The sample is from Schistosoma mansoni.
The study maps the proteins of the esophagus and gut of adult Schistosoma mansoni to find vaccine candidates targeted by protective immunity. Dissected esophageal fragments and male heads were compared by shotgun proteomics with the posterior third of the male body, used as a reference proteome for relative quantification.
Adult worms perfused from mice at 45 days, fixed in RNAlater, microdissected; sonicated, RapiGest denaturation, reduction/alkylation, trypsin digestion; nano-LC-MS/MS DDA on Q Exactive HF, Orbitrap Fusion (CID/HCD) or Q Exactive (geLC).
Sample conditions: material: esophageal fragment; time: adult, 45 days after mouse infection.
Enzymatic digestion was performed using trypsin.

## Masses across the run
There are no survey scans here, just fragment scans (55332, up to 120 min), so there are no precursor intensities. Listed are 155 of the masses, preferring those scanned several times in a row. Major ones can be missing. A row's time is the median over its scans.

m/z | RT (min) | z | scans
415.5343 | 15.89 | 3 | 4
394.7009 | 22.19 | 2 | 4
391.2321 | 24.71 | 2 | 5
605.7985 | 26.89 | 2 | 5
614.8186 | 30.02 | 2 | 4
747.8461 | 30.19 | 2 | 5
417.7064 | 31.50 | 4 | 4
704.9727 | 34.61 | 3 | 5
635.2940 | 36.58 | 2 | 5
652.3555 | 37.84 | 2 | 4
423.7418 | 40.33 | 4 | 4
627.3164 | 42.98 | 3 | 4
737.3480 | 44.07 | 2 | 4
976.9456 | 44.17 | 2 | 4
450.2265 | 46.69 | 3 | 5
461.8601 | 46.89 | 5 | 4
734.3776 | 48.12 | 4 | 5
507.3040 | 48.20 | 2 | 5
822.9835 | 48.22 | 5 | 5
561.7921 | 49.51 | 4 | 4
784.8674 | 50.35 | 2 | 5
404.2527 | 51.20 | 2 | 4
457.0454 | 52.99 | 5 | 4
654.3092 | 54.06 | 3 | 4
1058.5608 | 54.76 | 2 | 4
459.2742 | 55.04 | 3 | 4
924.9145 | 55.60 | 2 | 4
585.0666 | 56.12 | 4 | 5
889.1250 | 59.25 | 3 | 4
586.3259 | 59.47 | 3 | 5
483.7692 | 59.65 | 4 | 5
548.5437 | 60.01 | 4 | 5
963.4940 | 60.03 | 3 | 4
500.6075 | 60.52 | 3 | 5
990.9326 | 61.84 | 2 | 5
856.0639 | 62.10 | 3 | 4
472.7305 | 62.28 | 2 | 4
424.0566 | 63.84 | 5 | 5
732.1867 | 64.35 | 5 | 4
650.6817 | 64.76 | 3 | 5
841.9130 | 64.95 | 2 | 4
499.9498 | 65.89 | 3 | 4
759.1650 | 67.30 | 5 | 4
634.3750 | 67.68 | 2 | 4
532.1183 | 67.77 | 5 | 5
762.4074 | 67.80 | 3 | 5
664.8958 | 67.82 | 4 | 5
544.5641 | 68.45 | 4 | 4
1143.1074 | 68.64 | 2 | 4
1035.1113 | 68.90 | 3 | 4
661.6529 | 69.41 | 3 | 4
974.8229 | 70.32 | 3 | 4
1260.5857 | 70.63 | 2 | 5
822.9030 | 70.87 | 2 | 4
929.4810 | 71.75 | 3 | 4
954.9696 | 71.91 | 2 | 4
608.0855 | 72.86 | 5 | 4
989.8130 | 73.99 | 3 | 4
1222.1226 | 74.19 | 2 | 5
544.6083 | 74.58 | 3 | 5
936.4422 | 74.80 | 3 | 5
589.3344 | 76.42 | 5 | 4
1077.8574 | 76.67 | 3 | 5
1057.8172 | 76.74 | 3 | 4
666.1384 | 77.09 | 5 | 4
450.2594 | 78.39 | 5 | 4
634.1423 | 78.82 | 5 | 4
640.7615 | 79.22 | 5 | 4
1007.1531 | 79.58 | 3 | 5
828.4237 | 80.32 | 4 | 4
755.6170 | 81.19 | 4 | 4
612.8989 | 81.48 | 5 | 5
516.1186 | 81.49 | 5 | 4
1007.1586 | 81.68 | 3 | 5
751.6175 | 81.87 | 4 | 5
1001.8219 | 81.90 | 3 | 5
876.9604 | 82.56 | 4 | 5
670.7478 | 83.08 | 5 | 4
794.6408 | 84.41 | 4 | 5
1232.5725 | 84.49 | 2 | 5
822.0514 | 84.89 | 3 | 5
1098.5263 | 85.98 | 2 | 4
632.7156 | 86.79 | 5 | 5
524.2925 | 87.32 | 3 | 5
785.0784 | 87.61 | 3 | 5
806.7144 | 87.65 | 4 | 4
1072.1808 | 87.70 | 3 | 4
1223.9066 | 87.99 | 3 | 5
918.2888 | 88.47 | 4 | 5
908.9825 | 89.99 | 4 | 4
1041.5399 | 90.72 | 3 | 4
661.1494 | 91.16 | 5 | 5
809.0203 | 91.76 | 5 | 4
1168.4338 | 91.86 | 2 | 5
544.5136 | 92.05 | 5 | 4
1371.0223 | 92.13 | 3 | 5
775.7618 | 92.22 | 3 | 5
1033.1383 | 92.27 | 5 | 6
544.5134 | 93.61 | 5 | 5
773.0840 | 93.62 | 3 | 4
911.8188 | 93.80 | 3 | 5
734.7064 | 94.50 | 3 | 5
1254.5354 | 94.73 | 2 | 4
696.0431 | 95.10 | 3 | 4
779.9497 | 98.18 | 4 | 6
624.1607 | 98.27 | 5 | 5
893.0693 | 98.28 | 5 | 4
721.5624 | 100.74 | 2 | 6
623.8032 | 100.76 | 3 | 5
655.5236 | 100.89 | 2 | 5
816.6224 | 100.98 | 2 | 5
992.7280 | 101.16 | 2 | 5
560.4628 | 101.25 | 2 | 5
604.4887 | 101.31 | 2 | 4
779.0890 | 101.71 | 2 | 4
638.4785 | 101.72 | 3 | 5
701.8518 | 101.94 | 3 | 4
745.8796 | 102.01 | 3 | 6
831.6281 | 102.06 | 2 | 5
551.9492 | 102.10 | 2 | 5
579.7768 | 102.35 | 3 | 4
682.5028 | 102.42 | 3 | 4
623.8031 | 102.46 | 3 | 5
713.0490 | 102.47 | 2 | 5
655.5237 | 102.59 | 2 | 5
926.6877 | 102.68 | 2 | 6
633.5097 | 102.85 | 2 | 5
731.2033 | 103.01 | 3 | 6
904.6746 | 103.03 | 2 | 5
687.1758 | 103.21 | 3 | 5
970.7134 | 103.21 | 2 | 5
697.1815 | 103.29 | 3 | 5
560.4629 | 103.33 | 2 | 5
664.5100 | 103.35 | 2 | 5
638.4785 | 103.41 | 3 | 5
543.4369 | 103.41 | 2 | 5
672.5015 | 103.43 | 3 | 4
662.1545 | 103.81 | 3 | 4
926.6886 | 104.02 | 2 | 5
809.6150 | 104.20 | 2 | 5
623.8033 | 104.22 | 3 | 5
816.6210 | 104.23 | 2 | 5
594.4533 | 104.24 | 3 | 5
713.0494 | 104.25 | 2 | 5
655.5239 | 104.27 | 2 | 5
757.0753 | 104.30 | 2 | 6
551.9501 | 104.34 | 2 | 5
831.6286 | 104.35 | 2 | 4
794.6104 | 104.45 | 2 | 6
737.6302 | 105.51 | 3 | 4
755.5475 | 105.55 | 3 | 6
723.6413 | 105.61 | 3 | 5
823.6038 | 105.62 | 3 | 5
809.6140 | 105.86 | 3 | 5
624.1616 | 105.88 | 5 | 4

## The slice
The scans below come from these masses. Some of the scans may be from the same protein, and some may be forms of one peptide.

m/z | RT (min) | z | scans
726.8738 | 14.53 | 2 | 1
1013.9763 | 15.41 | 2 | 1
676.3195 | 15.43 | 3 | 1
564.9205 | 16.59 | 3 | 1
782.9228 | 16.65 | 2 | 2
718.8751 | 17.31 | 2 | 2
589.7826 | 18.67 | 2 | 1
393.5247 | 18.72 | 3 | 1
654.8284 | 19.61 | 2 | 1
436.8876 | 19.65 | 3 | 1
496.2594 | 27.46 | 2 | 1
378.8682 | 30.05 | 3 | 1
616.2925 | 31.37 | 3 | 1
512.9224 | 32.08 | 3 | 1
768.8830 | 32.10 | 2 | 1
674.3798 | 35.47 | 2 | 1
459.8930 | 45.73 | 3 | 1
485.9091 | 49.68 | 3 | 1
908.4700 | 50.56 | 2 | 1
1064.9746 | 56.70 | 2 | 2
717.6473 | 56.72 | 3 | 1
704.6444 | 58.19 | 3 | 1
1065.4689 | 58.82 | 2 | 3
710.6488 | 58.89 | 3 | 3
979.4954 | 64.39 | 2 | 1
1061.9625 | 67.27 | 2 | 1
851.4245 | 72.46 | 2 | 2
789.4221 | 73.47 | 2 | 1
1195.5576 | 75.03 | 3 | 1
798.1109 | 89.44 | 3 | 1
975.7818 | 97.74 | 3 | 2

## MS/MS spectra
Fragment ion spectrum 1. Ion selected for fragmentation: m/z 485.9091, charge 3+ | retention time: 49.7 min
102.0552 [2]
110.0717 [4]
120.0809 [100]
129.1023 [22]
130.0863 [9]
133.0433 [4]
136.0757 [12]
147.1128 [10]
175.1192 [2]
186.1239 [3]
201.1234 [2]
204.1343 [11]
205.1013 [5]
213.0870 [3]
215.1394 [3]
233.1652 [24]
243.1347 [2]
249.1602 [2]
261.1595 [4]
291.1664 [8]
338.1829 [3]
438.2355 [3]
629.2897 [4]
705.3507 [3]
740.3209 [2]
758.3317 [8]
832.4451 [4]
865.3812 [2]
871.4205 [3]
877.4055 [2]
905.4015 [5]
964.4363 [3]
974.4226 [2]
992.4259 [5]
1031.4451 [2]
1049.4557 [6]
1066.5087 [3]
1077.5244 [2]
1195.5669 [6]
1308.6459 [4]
Interpretation: FLEEVRDEFSGK (firm, 99%)
Source protein: 26S proteasome non-ATPase regulatory subunit 13 (C4QP66)
Ion assignments: 102.0552 is imm(E); 120.0809 is imm(F); 129.1023 is y1-H2O; 130.0863 is y1-NH3; 147.1128 is y1; 186.1239 is y2-H2O; 204.1343 is y2; 215.1394 is internal LE-CO; 233.1652 is a2; 243.1347 is internal LE; 261.1595 is b2; 291.1664 is y3; 438.2355 is y4; 1066.5087 is y9; 1195.5669 is y10; 1308.6459 is y11

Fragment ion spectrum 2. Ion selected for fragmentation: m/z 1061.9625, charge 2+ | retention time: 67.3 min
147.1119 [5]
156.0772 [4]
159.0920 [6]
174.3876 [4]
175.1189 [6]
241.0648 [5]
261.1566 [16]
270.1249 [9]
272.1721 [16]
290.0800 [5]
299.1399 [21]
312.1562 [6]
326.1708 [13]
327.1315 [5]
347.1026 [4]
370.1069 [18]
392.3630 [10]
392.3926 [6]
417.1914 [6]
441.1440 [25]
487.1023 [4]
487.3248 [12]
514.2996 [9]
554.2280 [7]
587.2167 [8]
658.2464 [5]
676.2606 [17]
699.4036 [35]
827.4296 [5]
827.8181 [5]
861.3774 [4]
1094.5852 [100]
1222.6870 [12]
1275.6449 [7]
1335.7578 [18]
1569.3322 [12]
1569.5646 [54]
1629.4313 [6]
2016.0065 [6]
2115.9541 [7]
Interpretation: YYTC[Carbamidomethyl]EMFWNEPDLINK (good, 90%)
Source protein: Putative nadh-ubiquinone oxidoreductase 42 kD subunit (G4VN60)
Ion assignments: 147.1119 is y1; 159.0920 is imm(W); 261.1566 is y2; 299.1399 is a2; 326.1708 is internal PDL; 327.1315 is b2; 487.3248 is y4; 699.4036 is y6; 1275.6449 is y10

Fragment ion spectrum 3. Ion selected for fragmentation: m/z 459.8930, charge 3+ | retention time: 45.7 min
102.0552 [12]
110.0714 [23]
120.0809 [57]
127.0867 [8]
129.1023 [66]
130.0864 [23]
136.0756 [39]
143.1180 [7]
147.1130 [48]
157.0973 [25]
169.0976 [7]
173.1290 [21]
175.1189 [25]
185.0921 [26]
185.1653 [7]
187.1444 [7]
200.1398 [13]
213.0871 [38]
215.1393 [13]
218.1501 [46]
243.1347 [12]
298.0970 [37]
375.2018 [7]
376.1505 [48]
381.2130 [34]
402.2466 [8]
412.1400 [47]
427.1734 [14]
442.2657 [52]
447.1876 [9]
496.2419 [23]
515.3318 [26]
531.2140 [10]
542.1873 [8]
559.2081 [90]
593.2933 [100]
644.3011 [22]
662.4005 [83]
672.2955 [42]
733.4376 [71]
Interpretation: C[Carbamidomethyl]HNFLLPDYAK (firm, 99%)
Source protein: Putative nadh-ubiquinone oxidoreductase 42 kD subunit (G4VN60)
Ion assignments: 110.0714 is imm(H); 120.0809 is imm(F); 129.1023 is y1-H2O; 130.0864 is y1-NH3; 136.0756 is imm(Y); 147.1130 is y1; 200.1398 is y2-H2O; 213.0871 is internal PD; 218.1501 is y2; 298.0970 is b2; 375.2018 is internal NFL; 376.1505 is internal PDY; 381.2130 is y3; 412.1400 is b3; 447.1876 is internal PDYA; 496.2419 is y4; 531.2140 is a4; 542.1873 is b4-NH3; 559.2081 is b4; 593.2933 is y5; 644.3011 is a5; 672.2955 is b5
Another precursor seems to contribute: SPAFINLR (2+, m/z 459.26): 175.1189 is y1; 185.0921 is b2; 402.2466 is y3; 515.3318 is y4; 662.4005 is y5; 733.4376 is y6

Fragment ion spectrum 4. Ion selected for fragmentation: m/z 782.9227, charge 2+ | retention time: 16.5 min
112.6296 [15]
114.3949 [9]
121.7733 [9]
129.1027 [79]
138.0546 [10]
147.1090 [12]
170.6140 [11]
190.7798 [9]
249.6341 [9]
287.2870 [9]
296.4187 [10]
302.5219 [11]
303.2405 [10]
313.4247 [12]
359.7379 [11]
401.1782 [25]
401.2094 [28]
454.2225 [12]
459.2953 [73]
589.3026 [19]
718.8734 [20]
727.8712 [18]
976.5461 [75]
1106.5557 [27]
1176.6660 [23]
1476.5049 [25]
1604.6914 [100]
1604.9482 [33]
Interpretation: KMESLGSTSGKPSKK (good, 90%)
Source protein: Peptidyl-prolyl cis-trans isomerase (Q26565)
Ion assignments: 129.1027 is y1-H2O; 459.2953 is y4; 589.3026 is b5; 718.8734 is y14 2+; 976.5461 is y10; 1106.5557 is b11; 1176.6660 is y12

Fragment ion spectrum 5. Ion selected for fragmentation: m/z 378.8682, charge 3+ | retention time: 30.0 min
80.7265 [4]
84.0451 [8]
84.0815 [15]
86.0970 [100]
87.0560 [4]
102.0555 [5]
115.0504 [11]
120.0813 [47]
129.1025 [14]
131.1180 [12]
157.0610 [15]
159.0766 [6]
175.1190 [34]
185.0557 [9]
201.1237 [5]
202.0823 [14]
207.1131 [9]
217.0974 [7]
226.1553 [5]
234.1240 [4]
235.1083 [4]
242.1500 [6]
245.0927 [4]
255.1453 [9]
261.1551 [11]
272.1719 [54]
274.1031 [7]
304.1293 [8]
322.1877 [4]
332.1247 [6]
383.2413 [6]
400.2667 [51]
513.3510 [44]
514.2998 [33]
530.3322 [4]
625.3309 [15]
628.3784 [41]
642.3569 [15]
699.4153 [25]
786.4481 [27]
Interpretation: SNFSADLPKR (firm, 98%)
Source protein: Putative nadh-ubiquinone oxidoreductase 42 kD subunit (G4VN60)
Ion assignments: 84.0815 is imm(K-NH3); 86.0970 is imm(L/I); 87.0560 is imm(N); 120.0813 is imm(F); 159.0766 is internal SA; 175.1190 is y1; 185.0557 is b2-NH3; 202.0823 is b2; 207.1131 is internal FS-CO; 217.0974 is internal FS-H2O; 226.1553 is internal PK; 235.1083 is internal FS; 274.1031 is internal SAD; 332.1247 is b3-NH3; 383.2413 is y3-NH3; 400.2667 is y3; 513.3510 is y4; 628.3784 is y5; 699.4153 is y6; 786.4481 is y7

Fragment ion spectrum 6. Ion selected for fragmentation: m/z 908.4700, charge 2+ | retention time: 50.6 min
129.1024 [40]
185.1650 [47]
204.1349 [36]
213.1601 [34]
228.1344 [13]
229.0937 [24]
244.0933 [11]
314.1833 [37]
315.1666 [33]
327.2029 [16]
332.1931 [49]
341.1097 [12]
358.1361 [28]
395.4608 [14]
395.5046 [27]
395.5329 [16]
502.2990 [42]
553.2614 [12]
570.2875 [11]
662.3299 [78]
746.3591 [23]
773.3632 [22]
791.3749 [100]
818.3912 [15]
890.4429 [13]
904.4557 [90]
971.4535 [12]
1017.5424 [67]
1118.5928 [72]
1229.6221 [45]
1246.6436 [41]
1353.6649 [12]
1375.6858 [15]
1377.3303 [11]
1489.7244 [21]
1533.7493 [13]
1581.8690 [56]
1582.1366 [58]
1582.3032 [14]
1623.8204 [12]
Interpretation: VLNNEQTLLEC[Carbamidomethyl]GIQGK (firm, 99%)
Source protein: Putative scythe/bat3 (A0A3Q0KKY7)
Ion assignments: 129.1024 is y1-H2O; 185.1650 is a2; 204.1349 is y2; 213.1601 is b2; 228.1344 is internal LN; 229.0937 is internal NN; 244.0933 is internal NE; 314.1833 is y3-H2O; 315.1666 is y3-NH3; 327.2029 is b3; 332.1931 is y3; 358.1361 is internal NNE; 502.2990 is y5; 553.2614 is b5-NH3; 570.2875 is b5; 662.3299 is y6; 773.3632 is y7-H2O; 791.3749 is y7; 904.4557 is y8; 1017.5424 is y9; 1118.5928 is y10; 1229.6221 is y11-NH3; 1246.6436 is y11; 1375.6858 is y12; 1489.7244 is y13

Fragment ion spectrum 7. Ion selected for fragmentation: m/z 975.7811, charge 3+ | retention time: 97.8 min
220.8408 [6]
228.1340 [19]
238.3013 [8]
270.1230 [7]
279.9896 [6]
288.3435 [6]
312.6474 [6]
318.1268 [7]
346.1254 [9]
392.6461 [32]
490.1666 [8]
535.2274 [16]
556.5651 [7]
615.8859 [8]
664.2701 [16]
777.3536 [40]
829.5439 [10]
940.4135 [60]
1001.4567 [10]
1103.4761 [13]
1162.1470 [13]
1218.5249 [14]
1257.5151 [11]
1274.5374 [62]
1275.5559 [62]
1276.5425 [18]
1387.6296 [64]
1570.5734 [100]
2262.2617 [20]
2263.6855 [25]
Interpretation: NLTDEFLNAYEDILGNYYIENMDR (good, 90%)
Source protein: Putative nadh-ubiquinone oxidoreductase 42 kD subunit (G4VN60)
Ion assignments: 228.1340 is b2; 346.1254 is internal TDE; 535.2274 is y4; 664.2701 is y5; 777.3536 is y6; 940.4135 is y7; 1001.4567 is b9-NH3; 1103.4761 is y8; 1257.5151 is y10-NH3; 1274.5374 is y10; 1387.6296 is y11

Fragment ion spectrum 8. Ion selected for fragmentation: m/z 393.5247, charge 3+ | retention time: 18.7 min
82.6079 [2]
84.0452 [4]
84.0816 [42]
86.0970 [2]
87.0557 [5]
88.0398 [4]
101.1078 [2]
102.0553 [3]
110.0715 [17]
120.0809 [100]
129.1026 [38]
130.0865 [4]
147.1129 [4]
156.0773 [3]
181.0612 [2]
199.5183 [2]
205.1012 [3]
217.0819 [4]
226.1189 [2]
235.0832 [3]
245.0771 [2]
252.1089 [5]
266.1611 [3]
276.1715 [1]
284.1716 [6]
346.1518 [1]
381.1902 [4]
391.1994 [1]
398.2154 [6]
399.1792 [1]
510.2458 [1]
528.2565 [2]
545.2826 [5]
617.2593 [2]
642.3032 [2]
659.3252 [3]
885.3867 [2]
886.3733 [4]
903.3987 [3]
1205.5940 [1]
Interpretation: FKDENFNHK (firm, 99%)
Source protein: Peptidyl-prolyl cis-trans isomerase (Q26565)
Ion assignments: 84.0452 is imm(E-H2O); 84.0816 is imm(K-NH3); 87.0557 is imm(N); 88.0398 is imm(D); 101.1078 is imm(K); 102.0553 is imm(E); 110.0715 is imm(H); 120.0809 is imm(F); 129.1026 is y1-H2O; 130.0865 is y1-NH3; 147.1129 is y1; 217.0819 is internal DE-CO; 245.0771 is internal DE; 252.1089 is b4-NH3 2+; 266.1611 is y2-H2O; 276.1715 is b2; 284.1716 is y2; 381.1902 is y3-NH3; 391.1994 is b3; 398.2154 is y3; 399.1792 is internal FNH; 528.2565 is y4-NH3; 545.2826 is y4; 617.2593 is b5-NH3; 642.3032 is y5-NH3; 659.3252 is y5; 885.3867 is y7-H2O; 886.3733 is y7-NH3; 903.3987 is y7

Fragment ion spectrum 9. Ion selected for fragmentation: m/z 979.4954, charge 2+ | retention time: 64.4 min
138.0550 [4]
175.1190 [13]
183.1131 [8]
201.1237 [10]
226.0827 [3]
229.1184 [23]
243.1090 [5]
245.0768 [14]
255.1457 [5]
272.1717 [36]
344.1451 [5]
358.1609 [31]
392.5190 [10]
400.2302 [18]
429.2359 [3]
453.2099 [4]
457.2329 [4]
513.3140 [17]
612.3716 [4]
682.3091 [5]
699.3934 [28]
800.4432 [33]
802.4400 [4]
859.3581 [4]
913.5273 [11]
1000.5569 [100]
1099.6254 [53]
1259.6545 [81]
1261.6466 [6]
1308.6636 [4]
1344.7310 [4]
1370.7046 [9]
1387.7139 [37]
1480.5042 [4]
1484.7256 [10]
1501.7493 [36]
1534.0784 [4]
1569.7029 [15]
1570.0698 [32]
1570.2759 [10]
Interpretation: IDEVNQC[Carbamidomethyl]VSLTWLQPR (firm, 99%)
Source protein: 26S proteasome non-ATPase regulatory subunit 13 (C4QP66)
Ion assignments: 175.1190 is y1; 201.1237 is a2; 229.1184 is b2; 243.1090 is internal NQ; 245.0768 is internal DE; 255.1457 is y2-NH3; 272.1717 is y2; 344.1451 is internal DEV; 358.1609 is b3; 400.2302 is y3; 429.2359 is a4; 457.2329 is b4; 513.3140 is y4; 682.3091 is b6-NH3; 699.3934 is y5; 800.4432 is y6; 859.3581 is b7; 913.5273 is y7; 1000.5569 is y8; 1099.6254 is y9; 1259.6545 is y10; 1387.7139 is y11; 1484.7256 is y12-NH3; 1501.7493 is y12

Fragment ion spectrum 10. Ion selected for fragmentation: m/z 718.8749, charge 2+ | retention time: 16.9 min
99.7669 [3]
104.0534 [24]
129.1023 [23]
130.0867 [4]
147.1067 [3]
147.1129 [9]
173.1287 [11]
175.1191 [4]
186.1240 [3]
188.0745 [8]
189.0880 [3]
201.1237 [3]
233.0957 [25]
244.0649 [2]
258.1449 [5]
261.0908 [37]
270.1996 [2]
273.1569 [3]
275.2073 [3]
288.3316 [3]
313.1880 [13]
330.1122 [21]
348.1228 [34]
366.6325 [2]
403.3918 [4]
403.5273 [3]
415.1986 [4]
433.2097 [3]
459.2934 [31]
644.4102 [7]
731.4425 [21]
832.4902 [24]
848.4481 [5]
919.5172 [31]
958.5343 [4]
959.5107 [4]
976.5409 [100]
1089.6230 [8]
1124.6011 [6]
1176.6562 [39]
Against scan 4, this peptide measures about 128.10 Da lighter. Shared peaks include that scan's y4, y10 and y12.
Interpretation: MESLGSTSGKPSKK (firm, 99%)
Source protein: Peptidyl-prolyl cis-trans isomerase (Q26565)
Ion assignments: 104.0534 is imm(M); 129.1023 is y1-H2O; 130.0867 is y1-NH3; 147.1129 is y1; 173.1287 is internal SL-CO; 186.1240 is internal GK; 189.0880 is internal ST; 201.1237 is internal SL; 233.0957 is a2; 258.1449 is internal SLG; 261.0908 is b2; 273.1569 is internal SGK; 275.2073 is y2; 313.1880 is internal KPS; 330.1122 is b3-H2O; 348.1228 is b3; 459.2934 is y4; 644.4102 is y6; 731.4425 is y7; 832.4902 is y8; 919.5172 is y9; 958.5343 is y10-H2O; 959.5107 is y10-NH3; 976.5409 is y10; 1089.6230 is y11; 1176.6562 is y12

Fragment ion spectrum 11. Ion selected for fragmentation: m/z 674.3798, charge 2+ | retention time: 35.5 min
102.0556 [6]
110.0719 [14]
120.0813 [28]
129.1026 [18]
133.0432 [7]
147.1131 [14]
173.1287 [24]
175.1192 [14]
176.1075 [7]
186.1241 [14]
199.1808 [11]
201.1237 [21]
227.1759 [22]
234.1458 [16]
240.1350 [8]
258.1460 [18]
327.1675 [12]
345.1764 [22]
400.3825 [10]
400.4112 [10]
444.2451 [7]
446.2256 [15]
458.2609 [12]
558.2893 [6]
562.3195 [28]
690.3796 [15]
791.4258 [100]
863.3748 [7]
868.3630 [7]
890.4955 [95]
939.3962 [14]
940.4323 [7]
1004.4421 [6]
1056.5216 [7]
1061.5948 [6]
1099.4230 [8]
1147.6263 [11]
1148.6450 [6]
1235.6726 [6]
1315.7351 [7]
Interpretation: LSSGLVTQSQISK (firm, 98%)
Source protein: Putative tbc1 domain family member (A0A3Q0KVE0)
Ion assignments: 129.1026 is y1-H2O; 147.1131 is y1; 173.1287 is a2; 201.1237 is b2; 234.1458 is y2; 240.1350 is internal SGL-H2O; 258.1460 is internal SGL; 327.1675 is b4-H2O; 345.1764 is b4; 458.2609 is b5; 562.3195 is y5; 690.3796 is y6; 791.4258 is y7; 890.4955 is y8; 1147.6263 is y11

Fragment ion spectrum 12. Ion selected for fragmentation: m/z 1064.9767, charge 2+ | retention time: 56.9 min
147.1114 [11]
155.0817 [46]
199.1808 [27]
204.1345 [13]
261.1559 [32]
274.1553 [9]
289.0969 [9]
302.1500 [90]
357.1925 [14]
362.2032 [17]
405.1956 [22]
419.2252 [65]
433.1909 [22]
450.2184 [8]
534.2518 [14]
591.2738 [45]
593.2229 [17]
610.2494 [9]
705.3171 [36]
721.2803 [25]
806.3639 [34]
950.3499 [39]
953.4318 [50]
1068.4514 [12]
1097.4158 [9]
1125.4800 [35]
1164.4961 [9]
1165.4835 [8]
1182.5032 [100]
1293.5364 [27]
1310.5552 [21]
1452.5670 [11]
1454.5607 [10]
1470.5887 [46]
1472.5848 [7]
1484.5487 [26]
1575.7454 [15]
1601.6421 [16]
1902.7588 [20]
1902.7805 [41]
Interpretation: IIPGFMC[Carbamidomethyl]QGGDFTNGDGTGGK (firm, 99%)
Source protein: Peptidyl-prolyl cis-trans isomerase (Q26565)
Ion assignments: 147.1114 is y1; 155.0817 is internal PG; 199.1808 is a2; 204.1345 is y2; 261.1559 is y3; 289.0969 is internal C[Carbamidomethyl]Q; 302.1500 is internal PGF; 362.2032 is y4; 419.2252 is y5; 433.1909 is internal PGFM; 534.2518 is y6; 591.2738 is y7; 593.2229 is internal PGFMC[Carbamidomethyl]; 705.3171 is y8; 721.2803 is internal PGFMC[Carbamidomethyl]Q; 806.3639 is y9; 953.4318 is y10; 1068.4514 is y11; 1125.4800 is y12; 1164.4961 is y13-H2O; 1165.4835 is y13-NH3; 1182.5032 is y13; 1293.5364 is y14-NH3; 1310.5552 is y14; 1470.5887 is y15; 1601.6421 is y16; 1902.7805 is y19

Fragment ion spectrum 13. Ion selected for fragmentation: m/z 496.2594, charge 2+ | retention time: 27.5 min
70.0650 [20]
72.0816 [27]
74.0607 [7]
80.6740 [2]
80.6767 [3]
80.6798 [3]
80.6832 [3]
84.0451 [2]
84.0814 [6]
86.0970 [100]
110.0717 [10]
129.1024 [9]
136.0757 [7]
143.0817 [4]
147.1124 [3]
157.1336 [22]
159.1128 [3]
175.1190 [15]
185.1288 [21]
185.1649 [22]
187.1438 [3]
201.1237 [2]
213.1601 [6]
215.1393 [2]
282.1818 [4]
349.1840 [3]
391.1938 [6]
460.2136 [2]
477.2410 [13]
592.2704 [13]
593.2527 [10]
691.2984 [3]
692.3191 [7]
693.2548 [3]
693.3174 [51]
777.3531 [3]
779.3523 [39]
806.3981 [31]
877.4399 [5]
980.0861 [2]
Interpretation: VLSVSDTDR (firm, 99%)
Source protein: Putative scythe/bat3 (A0A3Q0KKY7)
Ion assignments: 72.0816 is imm(V); 74.0607 is imm(T); 86.0970 is imm(L/I); 175.1190 is y1; 185.1649 is a2; 201.1237 is internal LS; 213.1601 is b2; 282.1818 is b3-H2O; 391.1938 is y3; 593.2527 is y5; 692.3191 is y6; 779.3523 is y7

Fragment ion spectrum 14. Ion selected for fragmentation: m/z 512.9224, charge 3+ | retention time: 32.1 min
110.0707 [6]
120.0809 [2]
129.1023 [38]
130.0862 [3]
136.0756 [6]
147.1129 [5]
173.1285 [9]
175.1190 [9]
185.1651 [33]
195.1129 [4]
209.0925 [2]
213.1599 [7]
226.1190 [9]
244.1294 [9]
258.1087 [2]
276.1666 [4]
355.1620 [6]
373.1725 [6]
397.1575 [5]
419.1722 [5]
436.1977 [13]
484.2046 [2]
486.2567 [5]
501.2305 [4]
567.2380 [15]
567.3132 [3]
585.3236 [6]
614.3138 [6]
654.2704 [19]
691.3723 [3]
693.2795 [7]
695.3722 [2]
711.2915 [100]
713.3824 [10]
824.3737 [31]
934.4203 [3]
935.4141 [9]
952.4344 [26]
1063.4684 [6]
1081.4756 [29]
Interpretation: VLDKEQIGSMC[Carbamidomethyl]TR (firm, 99%)
Source protein: 26S proteasome non-ATPase regulatory subunit 13 (C4QP66)
Ion assignments: 175.1190 is y1; 185.1651 is a2; 213.1599 is b2; 244.1294 is internal DK; 258.1087 is internal EQ; 276.1666 is y2; 355.1620 is internal DKE-H2O; 373.1725 is internal DKE; 419.1722 is y3-NH3; 436.1977 is y3; 486.2567 is internal LDKE; 501.2305 is internal DKEQ; 567.2380 is y4; 567.3132 is b5-H2O; 585.3236 is b5; 654.2704 is y5; 693.2795 is y6-H2O; 695.3722 is b6-H2O; 711.2915 is y6; 713.3824 is b6; 824.3737 is y7; 934.4203 is y8-H2O; 935.4141 is y8-NH3; 952.4344 is y8; 1063.4684 is y9-H2O; 1081.4756 is y9

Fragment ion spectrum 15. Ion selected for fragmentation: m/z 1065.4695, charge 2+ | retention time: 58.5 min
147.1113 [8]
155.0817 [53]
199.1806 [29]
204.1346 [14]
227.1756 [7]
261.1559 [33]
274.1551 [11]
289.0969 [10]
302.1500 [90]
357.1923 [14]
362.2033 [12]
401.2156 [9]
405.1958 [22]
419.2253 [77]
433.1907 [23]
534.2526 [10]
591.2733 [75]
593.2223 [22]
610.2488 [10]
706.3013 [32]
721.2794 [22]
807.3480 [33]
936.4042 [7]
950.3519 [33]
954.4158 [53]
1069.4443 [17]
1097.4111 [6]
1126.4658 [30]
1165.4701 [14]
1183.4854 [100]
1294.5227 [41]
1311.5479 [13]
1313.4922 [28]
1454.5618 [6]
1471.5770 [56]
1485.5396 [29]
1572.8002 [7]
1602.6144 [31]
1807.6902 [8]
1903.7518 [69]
Relative to scan 12, this peptide measures about 0.99 Da heavier. The peaks in common include that scan's y1, y2, y3, y4, y5, y6 and y7. Shifted by that mass: scan 12's y8 to 706.3013, y9 to 807.3480, y10 to 954.4158, y11 to 1069.4443, y12 to 1126.4658.
Interpretation: IIPGFMC[Carbamidomethyl]QGGDFTN[Deamidated]GDGTGGK (firm, 99%)
Source protein: Peptidyl-prolyl cis-trans isomerase (Q26565)
Ion assignments: 147.1113 is y1; 155.0817 is internal PG; 199.1806 is a2; 204.1346 is y2; 227.1756 is b2; 261.1559 is y3; 289.0969 is internal C[Carbamidomethyl]Q; 302.1500 is internal PGF; 362.2033 is y4; 401.2156 is y5-H2O; 419.2253 is y5; 433.1907 is internal PGFM; 534.2526 is y6; 591.2733 is y7; 593.2223 is internal PGFMC[Carbamidomethyl]; 706.3013 is y8; 721.2794 is internal PGFMC[Carbamidomethyl]Q; 807.3480 is y9; 936.4042 is y10-H2O; 954.4158 is y10; 1069.4443 is y11; 1126.4658 is y12; 1165.4701 is y13-H2O; 1183.4854 is y13; 1294.5227 is y14-NH3; 1311.5479 is y14; 1454.5618 is y15-NH3; 1471.5770 is y15; 1602.6144 is y16; 1903.7518 is y19

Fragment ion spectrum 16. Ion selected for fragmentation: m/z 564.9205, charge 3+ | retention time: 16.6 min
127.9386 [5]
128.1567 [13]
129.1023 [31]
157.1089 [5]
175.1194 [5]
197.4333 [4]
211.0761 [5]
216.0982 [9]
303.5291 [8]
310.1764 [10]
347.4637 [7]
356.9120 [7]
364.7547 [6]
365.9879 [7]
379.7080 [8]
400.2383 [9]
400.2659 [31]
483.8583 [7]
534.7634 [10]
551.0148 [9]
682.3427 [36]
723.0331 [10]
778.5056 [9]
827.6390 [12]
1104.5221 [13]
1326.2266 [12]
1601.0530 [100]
Interpretation: TNEHSNNDVEDKYK (tentative, 60%)
Source protein: Putative scythe/bat3 (A0A3Q0KKY7), if the peptide is right
Ion assignments: 129.1023 is y1-H2O; 216.0982 is b2; 310.1764 is y2; 682.3427 is y5

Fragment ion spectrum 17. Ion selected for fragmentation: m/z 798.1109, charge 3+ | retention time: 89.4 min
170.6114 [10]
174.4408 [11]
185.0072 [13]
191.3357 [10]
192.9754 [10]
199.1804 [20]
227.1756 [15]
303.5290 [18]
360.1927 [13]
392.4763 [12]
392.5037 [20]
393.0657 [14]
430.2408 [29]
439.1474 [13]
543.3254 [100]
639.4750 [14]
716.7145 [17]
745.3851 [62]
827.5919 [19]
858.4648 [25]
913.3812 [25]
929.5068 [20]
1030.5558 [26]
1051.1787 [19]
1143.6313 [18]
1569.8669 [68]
Interpretation: ILLNTTIGM[Oxidation]IYLTALSDLPSAR (good, 90%)
Source protein: 26S proteasome non-ATPase regulatory subunit 13 (C4QP66)
Ion assignments: 199.1804 is a2; 227.1756 is b2; 430.2408 is y4; 543.3254 is y5; 745.3851 is y7; 858.4648 is y8; 929.5068 is y9; 1030.5558 is y10; 1143.6313 is y11

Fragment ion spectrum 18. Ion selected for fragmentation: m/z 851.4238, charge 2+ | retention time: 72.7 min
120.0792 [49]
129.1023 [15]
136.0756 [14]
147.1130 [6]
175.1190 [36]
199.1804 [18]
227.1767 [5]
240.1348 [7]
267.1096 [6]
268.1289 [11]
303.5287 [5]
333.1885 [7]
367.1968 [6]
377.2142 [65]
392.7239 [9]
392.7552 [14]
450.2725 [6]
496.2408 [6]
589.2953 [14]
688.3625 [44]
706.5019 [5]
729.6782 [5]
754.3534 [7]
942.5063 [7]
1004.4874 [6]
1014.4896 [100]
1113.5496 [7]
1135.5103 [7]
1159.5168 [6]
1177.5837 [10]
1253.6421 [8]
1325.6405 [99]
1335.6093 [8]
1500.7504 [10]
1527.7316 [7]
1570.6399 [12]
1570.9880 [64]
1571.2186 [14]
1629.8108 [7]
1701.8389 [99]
Interpretation: none found

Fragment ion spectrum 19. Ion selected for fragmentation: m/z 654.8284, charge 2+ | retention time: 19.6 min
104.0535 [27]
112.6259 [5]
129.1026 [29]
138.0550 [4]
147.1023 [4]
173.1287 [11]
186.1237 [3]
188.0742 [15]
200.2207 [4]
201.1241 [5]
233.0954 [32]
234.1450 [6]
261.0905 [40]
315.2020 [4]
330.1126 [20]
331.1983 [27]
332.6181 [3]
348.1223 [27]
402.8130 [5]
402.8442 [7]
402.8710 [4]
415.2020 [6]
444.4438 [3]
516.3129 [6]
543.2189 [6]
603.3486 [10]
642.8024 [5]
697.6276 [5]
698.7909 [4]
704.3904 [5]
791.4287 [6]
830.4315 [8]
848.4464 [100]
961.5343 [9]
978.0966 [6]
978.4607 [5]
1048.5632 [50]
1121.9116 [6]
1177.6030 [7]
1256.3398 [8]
Relative to scan 10, the neutral mass is about 128.09 Da lighter. The peaks in common include that scan's b2 and b3. Moved by the same mass: that scan's y4 to 331.1983 (y3 here), y6 to 516.3129 (y5 here), y7 to 603.3486 (y6 here), y8 to 704.3904 (y7 here), y9 to 791.4287 (y8 here).
Interpretation: MESLGSTSGKPSK (firm, 99%)
Source protein: Peptidyl-prolyl cis-trans isomerase (Q26565)
Ion assignments: 104.0535 is imm(M); 129.1026 is y1-H2O; 173.1287 is internal SL-CO; 186.1237 is internal GK; 201.1241 is internal SL; 233.0954 is a2; 234.1450 is y2; 261.0905 is b2; 330.1126 is b3-H2O; 331.1983 is y3; 348.1223 is b3; 516.3129 is y5; 603.3486 is y6; 704.3904 is y7; 791.4287 is y8; 830.4315 is y9-H2O; 848.4464 is y9; 961.5343 is y10; 978.4607 is b10; 1048.5632 is y11; 1177.6030 is y12

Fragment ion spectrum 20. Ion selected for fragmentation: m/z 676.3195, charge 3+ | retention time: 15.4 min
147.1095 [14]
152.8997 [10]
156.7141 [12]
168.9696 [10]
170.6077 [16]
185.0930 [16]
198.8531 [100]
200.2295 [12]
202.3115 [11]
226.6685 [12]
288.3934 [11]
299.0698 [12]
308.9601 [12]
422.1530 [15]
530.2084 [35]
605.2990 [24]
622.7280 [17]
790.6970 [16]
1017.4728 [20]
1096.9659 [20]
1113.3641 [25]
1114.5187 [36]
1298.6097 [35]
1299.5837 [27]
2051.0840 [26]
Interpretation: AKPSETDPSPSTSHSTNQR (tentative, 60%)
Source protein: Putative scythe/bat3 (A0A3Q0KKY7), if the peptide is right
Ion assignments: 530.2084 is internal PSETD; 605.2990 is y5; 1017.4728 is y9; 1114.5187 is y10; 1298.6097 is y12

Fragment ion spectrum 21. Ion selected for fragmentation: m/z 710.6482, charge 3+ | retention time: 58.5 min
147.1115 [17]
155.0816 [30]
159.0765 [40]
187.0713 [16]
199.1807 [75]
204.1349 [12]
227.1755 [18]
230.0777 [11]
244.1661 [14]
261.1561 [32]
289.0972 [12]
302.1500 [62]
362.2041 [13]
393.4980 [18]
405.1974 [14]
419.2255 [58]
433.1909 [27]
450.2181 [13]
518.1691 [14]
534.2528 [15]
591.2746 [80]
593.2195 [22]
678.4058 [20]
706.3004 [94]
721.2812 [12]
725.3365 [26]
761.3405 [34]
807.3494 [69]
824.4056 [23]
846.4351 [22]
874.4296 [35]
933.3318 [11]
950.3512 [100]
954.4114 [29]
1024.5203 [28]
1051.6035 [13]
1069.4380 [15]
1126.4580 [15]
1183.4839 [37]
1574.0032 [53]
Same neutral mass as scan 15, at another charge and at about the same time. Shared peaks include scan 15's y6, y7, y8, y9, y10, y11, y12 and y13.
Interpretation: IIPGFMC[Carbamidomethyl]QGGDFTN[Deamidated]GDGTGGK (firm, 99%)
Source protein: Peptidyl-prolyl cis-trans isomerase (Q26565)
Ion assignments: 147.1115 is y1; 155.0816 is internal PG; 159.0765 is internal GT; 199.1807 is a2; 204.1349 is y2; 227.1755 is b2; 230.0777 is internal GGD; 261.1561 is y3; 289.0972 is internal C[Carbamidomethyl]Q; 302.1500 is internal PGF; 362.2041 is y4; 419.2255 is y5; 433.1909 is internal PGFM; 534.2528 is y6; 591.2746 is y7; 593.2195 is internal PGFMC[Carbamidomethyl]; 706.3004 is y8; 721.2812 is internal PGFMC[Carbamidomethyl]Q; 807.3494 is y9; 954.4114 is y10; 1069.4380 is y11; 1126.4580 is y12; 1183.4839 is y13

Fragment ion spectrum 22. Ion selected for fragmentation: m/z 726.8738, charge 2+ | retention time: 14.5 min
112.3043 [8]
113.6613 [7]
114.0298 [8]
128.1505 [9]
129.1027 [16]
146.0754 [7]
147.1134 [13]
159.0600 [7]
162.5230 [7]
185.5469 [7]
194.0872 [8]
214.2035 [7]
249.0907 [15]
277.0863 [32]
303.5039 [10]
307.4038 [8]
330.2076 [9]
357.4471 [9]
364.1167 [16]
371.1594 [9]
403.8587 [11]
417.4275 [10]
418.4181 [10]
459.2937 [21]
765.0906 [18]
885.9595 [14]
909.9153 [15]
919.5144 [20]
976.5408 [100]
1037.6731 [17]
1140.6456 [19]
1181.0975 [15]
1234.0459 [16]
Relative to scan 10, the neutral mass is about 16.00 Da heavier. Recurring here: scan 10's y1, y4, y9 and y10. Moved by the same mass: scan 10's b2 to 277.0863, b3 to 364.1167.
Interpretation: M[Oxidation]ESLGSTSGKPSKK (good, 90%)
Source protein: Peptidyl-prolyl cis-trans isomerase (Q26565)
Ion assignments: 129.1027 is y1-H2O; 147.1134 is y1; 249.0907 is a2; 277.0863 is b2; 364.1167 is b3; 459.2937 is y4; 919.5144 is y9; 976.5408 is y10

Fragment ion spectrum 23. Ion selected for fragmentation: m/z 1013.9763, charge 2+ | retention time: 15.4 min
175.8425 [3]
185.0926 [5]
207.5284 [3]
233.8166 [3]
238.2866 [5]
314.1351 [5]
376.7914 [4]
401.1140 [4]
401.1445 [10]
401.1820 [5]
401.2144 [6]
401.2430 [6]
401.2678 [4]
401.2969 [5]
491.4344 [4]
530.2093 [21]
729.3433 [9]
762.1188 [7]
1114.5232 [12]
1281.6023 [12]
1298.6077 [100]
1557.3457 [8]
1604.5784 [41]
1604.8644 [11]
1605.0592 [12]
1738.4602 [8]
Interpretation: AKPSETDPSPSTSHSTNQR (tentative, 60%)
Source protein: Putative scythe/bat3 (A0A3Q0KKY7), if the peptide is right
Ion assignments: 185.0926 is internal PS; 314.1351 is internal PSE; 530.2093 is internal PSETD; 729.3433 is b7; 1114.5232 is y10; 1281.6023 is y12-NH3; 1298.6077 is y12

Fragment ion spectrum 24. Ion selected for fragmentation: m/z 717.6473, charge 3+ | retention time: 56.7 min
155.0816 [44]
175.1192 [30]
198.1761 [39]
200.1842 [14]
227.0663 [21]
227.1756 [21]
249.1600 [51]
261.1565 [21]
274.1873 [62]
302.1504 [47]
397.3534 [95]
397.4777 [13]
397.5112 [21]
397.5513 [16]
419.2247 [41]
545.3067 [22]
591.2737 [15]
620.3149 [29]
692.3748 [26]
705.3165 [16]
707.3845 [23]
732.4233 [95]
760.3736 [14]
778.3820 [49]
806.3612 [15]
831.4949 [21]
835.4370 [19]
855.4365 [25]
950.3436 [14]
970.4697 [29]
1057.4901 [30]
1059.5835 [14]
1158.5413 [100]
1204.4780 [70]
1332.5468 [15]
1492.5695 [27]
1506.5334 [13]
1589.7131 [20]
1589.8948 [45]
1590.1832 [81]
Interpretation: IIPGFMC[Carbamidomethyl]QGGDFTNGDGTGGK and a sodium ion in place of a proton (+21.982 Da), position not fixed by the fragments (tentative, 40%)
Source protein: Peptidyl-prolyl cis-trans isomerase (Q26565), if the peptide is right
Ion assignments: 227.1756 is b2; 261.1565 is y3; 419.2247 is y5; 591.2737 is y7; 705.3165 is y8; 806.3612 is y9; 1204.4780 is y13; 1332.5468 is y14; 1492.5695 is y15

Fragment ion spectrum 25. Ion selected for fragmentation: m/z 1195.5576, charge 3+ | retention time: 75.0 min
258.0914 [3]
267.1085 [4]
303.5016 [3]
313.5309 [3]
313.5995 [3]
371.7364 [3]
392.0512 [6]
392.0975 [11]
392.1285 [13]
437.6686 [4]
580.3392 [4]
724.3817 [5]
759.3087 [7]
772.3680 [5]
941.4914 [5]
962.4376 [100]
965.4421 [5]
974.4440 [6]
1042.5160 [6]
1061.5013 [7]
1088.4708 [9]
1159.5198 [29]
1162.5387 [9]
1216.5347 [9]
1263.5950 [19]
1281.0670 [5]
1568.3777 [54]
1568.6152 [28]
Interpretation: HEAFSLSMANAGPNTNGSQFFITTVPC[Carbamidomethyl]SWLDGK (good, 90%)
Source protein: Peptidyl-prolyl cis-trans isomerase (Q26565)
Ion assignments: 258.0914 is internal PC[Carbamidomethyl]; 267.1085 is b2; 759.3087 is internal PC[Carbamidomethyl]SWLD; 772.3680 is b7; 962.4376 is y8; 974.4440 is b9; 1061.5013 is y9; 1088.4708 is b10; 1159.5198 is b11; 1162.5387 is y10; 1216.5347 is b12; 1263.5950 is y11

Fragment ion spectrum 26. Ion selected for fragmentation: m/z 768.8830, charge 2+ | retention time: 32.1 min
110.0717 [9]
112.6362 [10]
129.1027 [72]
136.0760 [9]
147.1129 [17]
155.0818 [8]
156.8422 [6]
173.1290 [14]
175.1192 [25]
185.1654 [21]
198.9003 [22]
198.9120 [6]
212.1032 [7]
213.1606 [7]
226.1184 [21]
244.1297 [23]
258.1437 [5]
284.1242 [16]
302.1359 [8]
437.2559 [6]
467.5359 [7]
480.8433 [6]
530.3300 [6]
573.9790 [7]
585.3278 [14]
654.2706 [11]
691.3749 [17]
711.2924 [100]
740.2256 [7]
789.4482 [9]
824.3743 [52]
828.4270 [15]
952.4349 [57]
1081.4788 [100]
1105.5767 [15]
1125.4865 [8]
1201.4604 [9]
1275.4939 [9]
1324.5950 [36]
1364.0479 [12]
The same neutral mass as scan 14, at another charge and at about the same time. Shared peaks include scan 14's b2, b5, y1, y5, y6, y7, y8 and y9.
Interpretation: VLDKEQIGSMC[Carbamidomethyl]TR (firm, 99%)
Source protein: 26S proteasome non-ATPase regulatory subunit 13 (C4QP66)
Ion assignments: 175.1192 is y1; 185.1654 is a2; 213.1606 is b2; 244.1297 is internal DK; 258.1437 is internal KE; 585.3278 is b5; 654.2706 is y5; 711.2924 is y6; 824.3743 is y7; 952.4349 is y8; 1081.4788 is y9; 1324.5950 is y11

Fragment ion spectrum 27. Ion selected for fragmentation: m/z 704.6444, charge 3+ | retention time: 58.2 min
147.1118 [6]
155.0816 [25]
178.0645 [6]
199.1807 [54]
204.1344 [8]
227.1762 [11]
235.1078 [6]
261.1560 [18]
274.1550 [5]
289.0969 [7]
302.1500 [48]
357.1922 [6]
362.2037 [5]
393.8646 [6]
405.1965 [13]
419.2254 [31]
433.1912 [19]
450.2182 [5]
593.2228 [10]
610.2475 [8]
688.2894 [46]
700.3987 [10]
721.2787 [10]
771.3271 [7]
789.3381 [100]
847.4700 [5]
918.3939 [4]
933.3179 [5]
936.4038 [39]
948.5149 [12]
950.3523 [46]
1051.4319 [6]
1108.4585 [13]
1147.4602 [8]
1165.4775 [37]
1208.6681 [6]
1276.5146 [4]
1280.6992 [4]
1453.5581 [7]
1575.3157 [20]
Relative to scan 12, the neutral mass is about 17.03 Da lighter. Shared peaks include that scan's y1, y2, y3, y4 and y5. Moved by the same mass: that scan's y8 to 688.2894, y9 to 789.3381, y10 to 936.4038, y11 to 1051.4319, y12 to 1108.4585.
Interpretation: IIPGFMC[Carbamidomethyl]QGGDFTN[Ammonia-loss]GDGTGGK (fair, 70%)
Source protein: Peptidyl-prolyl cis-trans isomerase (Q26565), if the peptide is right
Ion assignments: 147.1118 is y1; 155.0816 is internal PG; 199.1807 is a2; 204.1344 is y2; 227.1762 is b2; 261.1560 is y3; 289.0969 is internal C[Carbamidomethyl]Q; 302.1500 is internal PGF; 362.2037 is y4; 419.2254 is y5; 433.1912 is internal PGFM; 593.2228 is internal PGFMC[Carbamidomethyl]; 688.2894 is y8; 721.2787 is internal PGFMC[Carbamidomethyl]Q; 771.3271 is y9-H2O; 789.3381 is y9; 918.3939 is y10-H2O; 936.4038 is y10; 1051.4319 is y11; 1108.4585 is y12; 1147.4602 is y13-H2O; 1165.4775 is y13; 1276.5146 is y14-NH3; 1453.5581 is y15

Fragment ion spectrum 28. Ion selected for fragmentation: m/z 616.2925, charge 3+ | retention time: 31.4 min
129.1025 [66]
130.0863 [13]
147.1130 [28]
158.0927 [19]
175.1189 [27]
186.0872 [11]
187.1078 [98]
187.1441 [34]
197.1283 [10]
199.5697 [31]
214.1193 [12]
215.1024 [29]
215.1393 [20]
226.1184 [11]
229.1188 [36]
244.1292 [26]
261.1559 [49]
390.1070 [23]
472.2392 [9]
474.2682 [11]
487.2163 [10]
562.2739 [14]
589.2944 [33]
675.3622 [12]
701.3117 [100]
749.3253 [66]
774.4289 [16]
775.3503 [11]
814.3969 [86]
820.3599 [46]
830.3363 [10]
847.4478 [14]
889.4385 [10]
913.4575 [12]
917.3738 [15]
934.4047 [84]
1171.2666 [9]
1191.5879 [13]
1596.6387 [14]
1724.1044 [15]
Interpretation: DVQKDDIVNAC[Carbamidomethyl]DNVNK (firm, 99%)
Source protein: Putative scythe/bat3 (A0A3Q0KKY7)
Ion assignments: 129.1025 is y1-H2O; 130.0863 is y1-NH3; 147.1130 is y1; 158.0927 is internal NA-CO; 186.0872 is internal NA; 187.1078 is a2; 214.1193 is internal VN; 215.1024 is b2; 229.1188 is internal DI; 244.1292 is y2-NH3; 261.1559 is y2; 390.1070 is internal C[Carbamidomethyl]DN; 472.2392 is internal KDDI; 474.2682 is y4; 487.2163 is internal QKDD; 589.2944 is y5; 701.3117 is b6; 749.3253 is y6; 814.3969 is b7; 820.3599 is y7; 913.4575 is b8; 917.3738 is y8-NH3; 934.4047 is y8

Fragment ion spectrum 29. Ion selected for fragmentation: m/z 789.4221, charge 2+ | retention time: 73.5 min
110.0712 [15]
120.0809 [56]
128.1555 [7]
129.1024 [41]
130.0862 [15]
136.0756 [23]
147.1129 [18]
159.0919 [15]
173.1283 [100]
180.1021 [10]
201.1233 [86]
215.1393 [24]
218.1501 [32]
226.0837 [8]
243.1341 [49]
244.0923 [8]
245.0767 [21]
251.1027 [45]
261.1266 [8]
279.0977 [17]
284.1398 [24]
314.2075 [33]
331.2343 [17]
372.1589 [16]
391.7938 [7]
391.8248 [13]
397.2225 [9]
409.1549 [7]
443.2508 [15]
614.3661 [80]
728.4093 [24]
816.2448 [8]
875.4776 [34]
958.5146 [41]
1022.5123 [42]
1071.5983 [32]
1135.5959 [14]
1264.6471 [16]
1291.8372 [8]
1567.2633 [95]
Interpretation: SILEIM[Oxidation]FNPWIAK (firm, 99%)
Source protein: Putative nadh-ubiquinone oxidoreductase 42 kD subunit (G4VN60)
Ion assignments: 120.0809 is imm(F); 129.1024 is y1-H2O; 130.0862 is y1-NH3; 147.1129 is y1; 159.0919 is imm(W); 173.1283 is a2; 201.1233 is b2; 215.1393 is internal LE-CO; 218.1501 is y2; 243.1341 is internal LE; 261.1266 is internal IM[Oxidation]; 284.1398 is internal PW; 314.2075 is b3; 331.2343 is y3; 397.2225 is internal PWI; 409.1549 is internal M[Oxidation]FN; 443.2508 is b4; 614.3661 is y5; 728.4093 is y6; 875.4776 is y7; 958.5146 is y8-CH4SO; 1022.5123 is y8; 1071.5983 is y9-CH4SO; 1135.5959 is y9; 1264.6471 is y10

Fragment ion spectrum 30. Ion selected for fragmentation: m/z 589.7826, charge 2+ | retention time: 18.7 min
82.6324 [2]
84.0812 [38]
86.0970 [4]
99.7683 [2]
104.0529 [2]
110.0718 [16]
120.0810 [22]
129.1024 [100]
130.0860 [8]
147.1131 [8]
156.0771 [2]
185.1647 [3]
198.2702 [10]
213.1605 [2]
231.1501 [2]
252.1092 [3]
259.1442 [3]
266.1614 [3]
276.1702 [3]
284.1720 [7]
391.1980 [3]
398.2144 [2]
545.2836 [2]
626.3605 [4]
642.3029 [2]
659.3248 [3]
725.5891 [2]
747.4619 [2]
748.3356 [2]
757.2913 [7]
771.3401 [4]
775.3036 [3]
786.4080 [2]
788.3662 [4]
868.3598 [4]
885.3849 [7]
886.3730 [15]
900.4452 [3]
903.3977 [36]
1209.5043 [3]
Same neutral mass as scan 8, at another charge and at about the same time. Shared peaks include that scan's b2, b3, y1, y2, y3, y4, y5 and y7.
Interpretation: FKDENFNHK (firm, 99%)
Source protein: Peptidyl-prolyl cis-trans isomerase (Q26565)
Ion assignments: 84.0812 is imm(K-NH3); 110.0718 is imm(H); 120.0810 is imm(F); 129.1024 is y1-H2O; 130.0860 is y1-NH3; 147.1131 is y1; 252.1092 is b4-NH3 2+; 259.1442 is b2-NH3; 266.1614 is y2-H2O; 276.1702 is b2; 284.1720 is y2; 391.1980 is b3; 398.2144 is y3; 545.2836 is y4; 642.3029 is y5-NH3; 659.3248 is y5; 771.3401 is y6-NH3; 788.3662 is y6; 885.3849 is y7-H2O; 886.3730 is y7-NH3; 903.3977 is y7

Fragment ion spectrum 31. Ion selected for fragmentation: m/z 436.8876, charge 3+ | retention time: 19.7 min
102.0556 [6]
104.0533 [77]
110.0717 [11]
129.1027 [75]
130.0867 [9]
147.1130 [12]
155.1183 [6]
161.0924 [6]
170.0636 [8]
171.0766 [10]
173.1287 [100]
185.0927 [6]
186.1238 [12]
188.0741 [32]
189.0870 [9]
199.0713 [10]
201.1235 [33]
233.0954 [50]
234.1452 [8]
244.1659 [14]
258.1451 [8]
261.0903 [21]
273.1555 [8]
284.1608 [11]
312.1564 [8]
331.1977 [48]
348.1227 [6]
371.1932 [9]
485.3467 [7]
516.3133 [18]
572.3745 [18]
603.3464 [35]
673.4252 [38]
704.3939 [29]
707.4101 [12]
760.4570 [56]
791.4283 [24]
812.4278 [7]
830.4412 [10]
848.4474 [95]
The same neutral mass as scan 19, in a different charge state and at about the same time. Shared peaks include that scan's b3, y2, y3, y5, y6, y7, y8 and y9.
Interpretation: MESLGSTSGKPSK (firm, 99%)
Source protein: Peptidyl-prolyl cis-trans isomerase (Q26565)
Ion assignments: 102.0556 is imm(E); 104.0533 is imm(M); 129.1027 is y1-H2O; 130.0867 is y1-NH3; 147.1130 is y1; 161.0924 is internal ST-CO; 171.0766 is internal ST-H2O; 185.0927 is internal PS; 186.1238 is internal GK; 189.0870 is internal ST; 233.0954 is a2; 234.1452 is y2; 258.1451 is internal SLG; 261.0903 is b2; 273.1555 is internal SGK; 331.1977 is y3; 348.1227 is b3; 516.3133 is y5; 603.3464 is y6; 704.3939 is y7; 791.4283 is y8; 830.4412 is y9-H2O; 848.4474 is y9
Another precursor seems to contribute: ISTSIKPK (2+, m/z 437.27): 201.1235 is b2; 244.1659 is y2; 485.3467 is y4; 572.3745 is y5; 673.4252 is y6; 760.4570 is y7

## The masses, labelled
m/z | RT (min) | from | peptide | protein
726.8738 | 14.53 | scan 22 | M[Oxidation]ESLGSTSGKPSKK | Peptidyl-prolyl cis-trans isomerase (Q26565)
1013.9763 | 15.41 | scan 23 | AKPSETDPSPSTSHSTNQR (uncertain) | Putative scythe/bat3 (A0A3Q0KKY7), if the peptide is right
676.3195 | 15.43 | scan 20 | AKPSETDPSPSTSHSTNQR (uncertain) | Putative scythe/bat3 (A0A3Q0KKY7), if the peptide is right
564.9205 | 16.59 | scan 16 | TNEHSNNDVEDKYK (uncertain) | Putative scythe/bat3 (A0A3Q0KKY7), if the peptide is right
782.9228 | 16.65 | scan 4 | KMESLGSTSGKPSKK | Peptidyl-prolyl cis-trans isomerase (Q26565)
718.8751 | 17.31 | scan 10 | MESLGSTSGKPSKK | Peptidyl-prolyl cis-trans isomerase (Q26565)
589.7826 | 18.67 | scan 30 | FKDENFNHK | Peptidyl-prolyl cis-trans isomerase (Q26565)
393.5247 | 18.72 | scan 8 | FKDENFNHK | Peptidyl-prolyl cis-trans isomerase (Q26565)
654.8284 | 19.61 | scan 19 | MESLGSTSGKPSK | Peptidyl-prolyl cis-trans isomerase (Q26565)
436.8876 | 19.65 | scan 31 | MESLGSTSGKPSK | Peptidyl-prolyl cis-trans isomerase (Q26565)
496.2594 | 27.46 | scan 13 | VLSVSDTDR | Putative scythe/bat3 (A0A3Q0KKY7)
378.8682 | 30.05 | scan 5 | SNFSADLPKR | Putative nadh-ubiquinone oxidoreductase 42 kD subunit (G4VN60)
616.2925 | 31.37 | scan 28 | DVQKDDIVNAC[Carbamidomethyl]DNVNK | Putative scythe/bat3 (A0A3Q0KKY7)
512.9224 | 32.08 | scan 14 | VLDKEQIGSMC[Carbamidomethyl]TR | 26S proteasome non-ATPase regulatory subunit 13 (C4QP66)
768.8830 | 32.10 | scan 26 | VLDKEQIGSMC[Carbamidomethyl]TR | 26S proteasome non-ATPase regulatory subunit 13 (C4QP66)
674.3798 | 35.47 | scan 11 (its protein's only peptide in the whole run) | LSSGLVTQSQISK | Putative tbc1 domain family member (A0A3Q0KVE0) (rests on one peptide)
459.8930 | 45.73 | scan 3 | C[Carbamidomethyl]HNFLLPDYAK | Putative nadh-ubiquinone oxidoreductase 42 kD subunit (G4VN60)
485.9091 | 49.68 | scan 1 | FLEEVRDEFSGK | 26S proteasome non-ATPase regulatory subunit 13 (C4QP66)
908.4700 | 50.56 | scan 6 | VLNNEQTLLEC[Carbamidomethyl]GIQGK | Putative scythe/bat3 (A0A3Q0KKY7)
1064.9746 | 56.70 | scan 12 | IIPGFMC[Carbamidomethyl]QGGDFTNGDGTGGK | Peptidyl-prolyl cis-trans isomerase (Q26565)
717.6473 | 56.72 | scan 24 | IIPGFMC[Carbamidomethyl]QGGDFTNGDGTGGK with a sodium ion in place of a proton (+21.982 Da); the site is not settled (only a guess) | Peptidyl-prolyl cis-trans isomerase (Q26565), if the peptide is right
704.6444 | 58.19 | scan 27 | IIPGFMC[Carbamidomethyl]QGGDFTN[Ammonia-loss]GDGTGGK (uncertain) | Peptidyl-prolyl cis-trans isomerase (Q26565), if the peptide is right
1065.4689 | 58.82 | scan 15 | IIPGFMC[Carbamidomethyl]QGGDFTN[Deamidated]GDGTGGK | Peptidyl-prolyl cis-trans isomerase (Q26565)
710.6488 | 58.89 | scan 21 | IIPGFMC[Carbamidomethyl]QGGDFTN[Deamidated]GDGTGGK | Peptidyl-prolyl cis-trans isomerase (Q26565)
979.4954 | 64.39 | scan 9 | IDEVNQC[Carbamidomethyl]VSLTWLQPR | 26S proteasome non-ATPase regulatory subunit 13 (C4QP66)
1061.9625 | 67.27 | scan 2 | YYTC[Carbamidomethyl]EMFWNEPDLINK | Putative nadh-ubiquinone oxidoreductase 42 kD subunit (G4VN60)
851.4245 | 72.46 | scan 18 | unlabelled | -
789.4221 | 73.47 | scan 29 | SILEIM[Oxidation]FNPWIAK | Putative nadh-ubiquinone oxidoreductase 42 kD subunit (G4VN60)
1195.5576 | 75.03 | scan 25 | HEAFSLSMANAGPNTNGSQFFITTVPC[Carbamidomethyl]SWLDGK | Peptidyl-prolyl cis-trans isomerase (Q26565)
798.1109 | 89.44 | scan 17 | ILLNTTIGM[Oxidation]IYLTALSDLPSAR | 26S proteasome non-ATPase regulatory subunit 13 (C4QP66)
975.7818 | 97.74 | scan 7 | NLTDEFLNAYEDILGNYYIENMDR | Putative nadh-ubiquinone oxidoreductase 42 kD subunit (G4VN60)

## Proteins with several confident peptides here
- Scans 1, 9, 14, 17 and 26: 4 peptides of 26S proteasome non-ATPase regulatory subunit 13 (C4QP66). These scans cover residues 106-117, 123-144 and 336-364 of its 388 residues.
- Scans 2, 3, 5, 7 and 29: 5 peptides of Putative nadh-ubiquinone oxidoreductase 42 kD subunit (G4VN60). These scans cover residues 118-144, 250-273 and 392-414 of its 418 residues.
- Scans 4, 8, 10, 12, 15, 19, 21, 22, 25, 30 and 31: 6 peptides of Peptidyl-prolyl cis-trans isomerase (Q26565). These scans cover residues 54-74, 81-122 and 138-152 of its 161 residues. Scans 24 and 27 may belong here too.
- Scans 6, 13 and 28: 3 peptides of Putative scythe/bat3 (A0A3Q0KKY7). These scans cover residues 51-66, 206-221 and 444-452 of its 1385 residues. Scans 16, 20 and 23 may belong here too.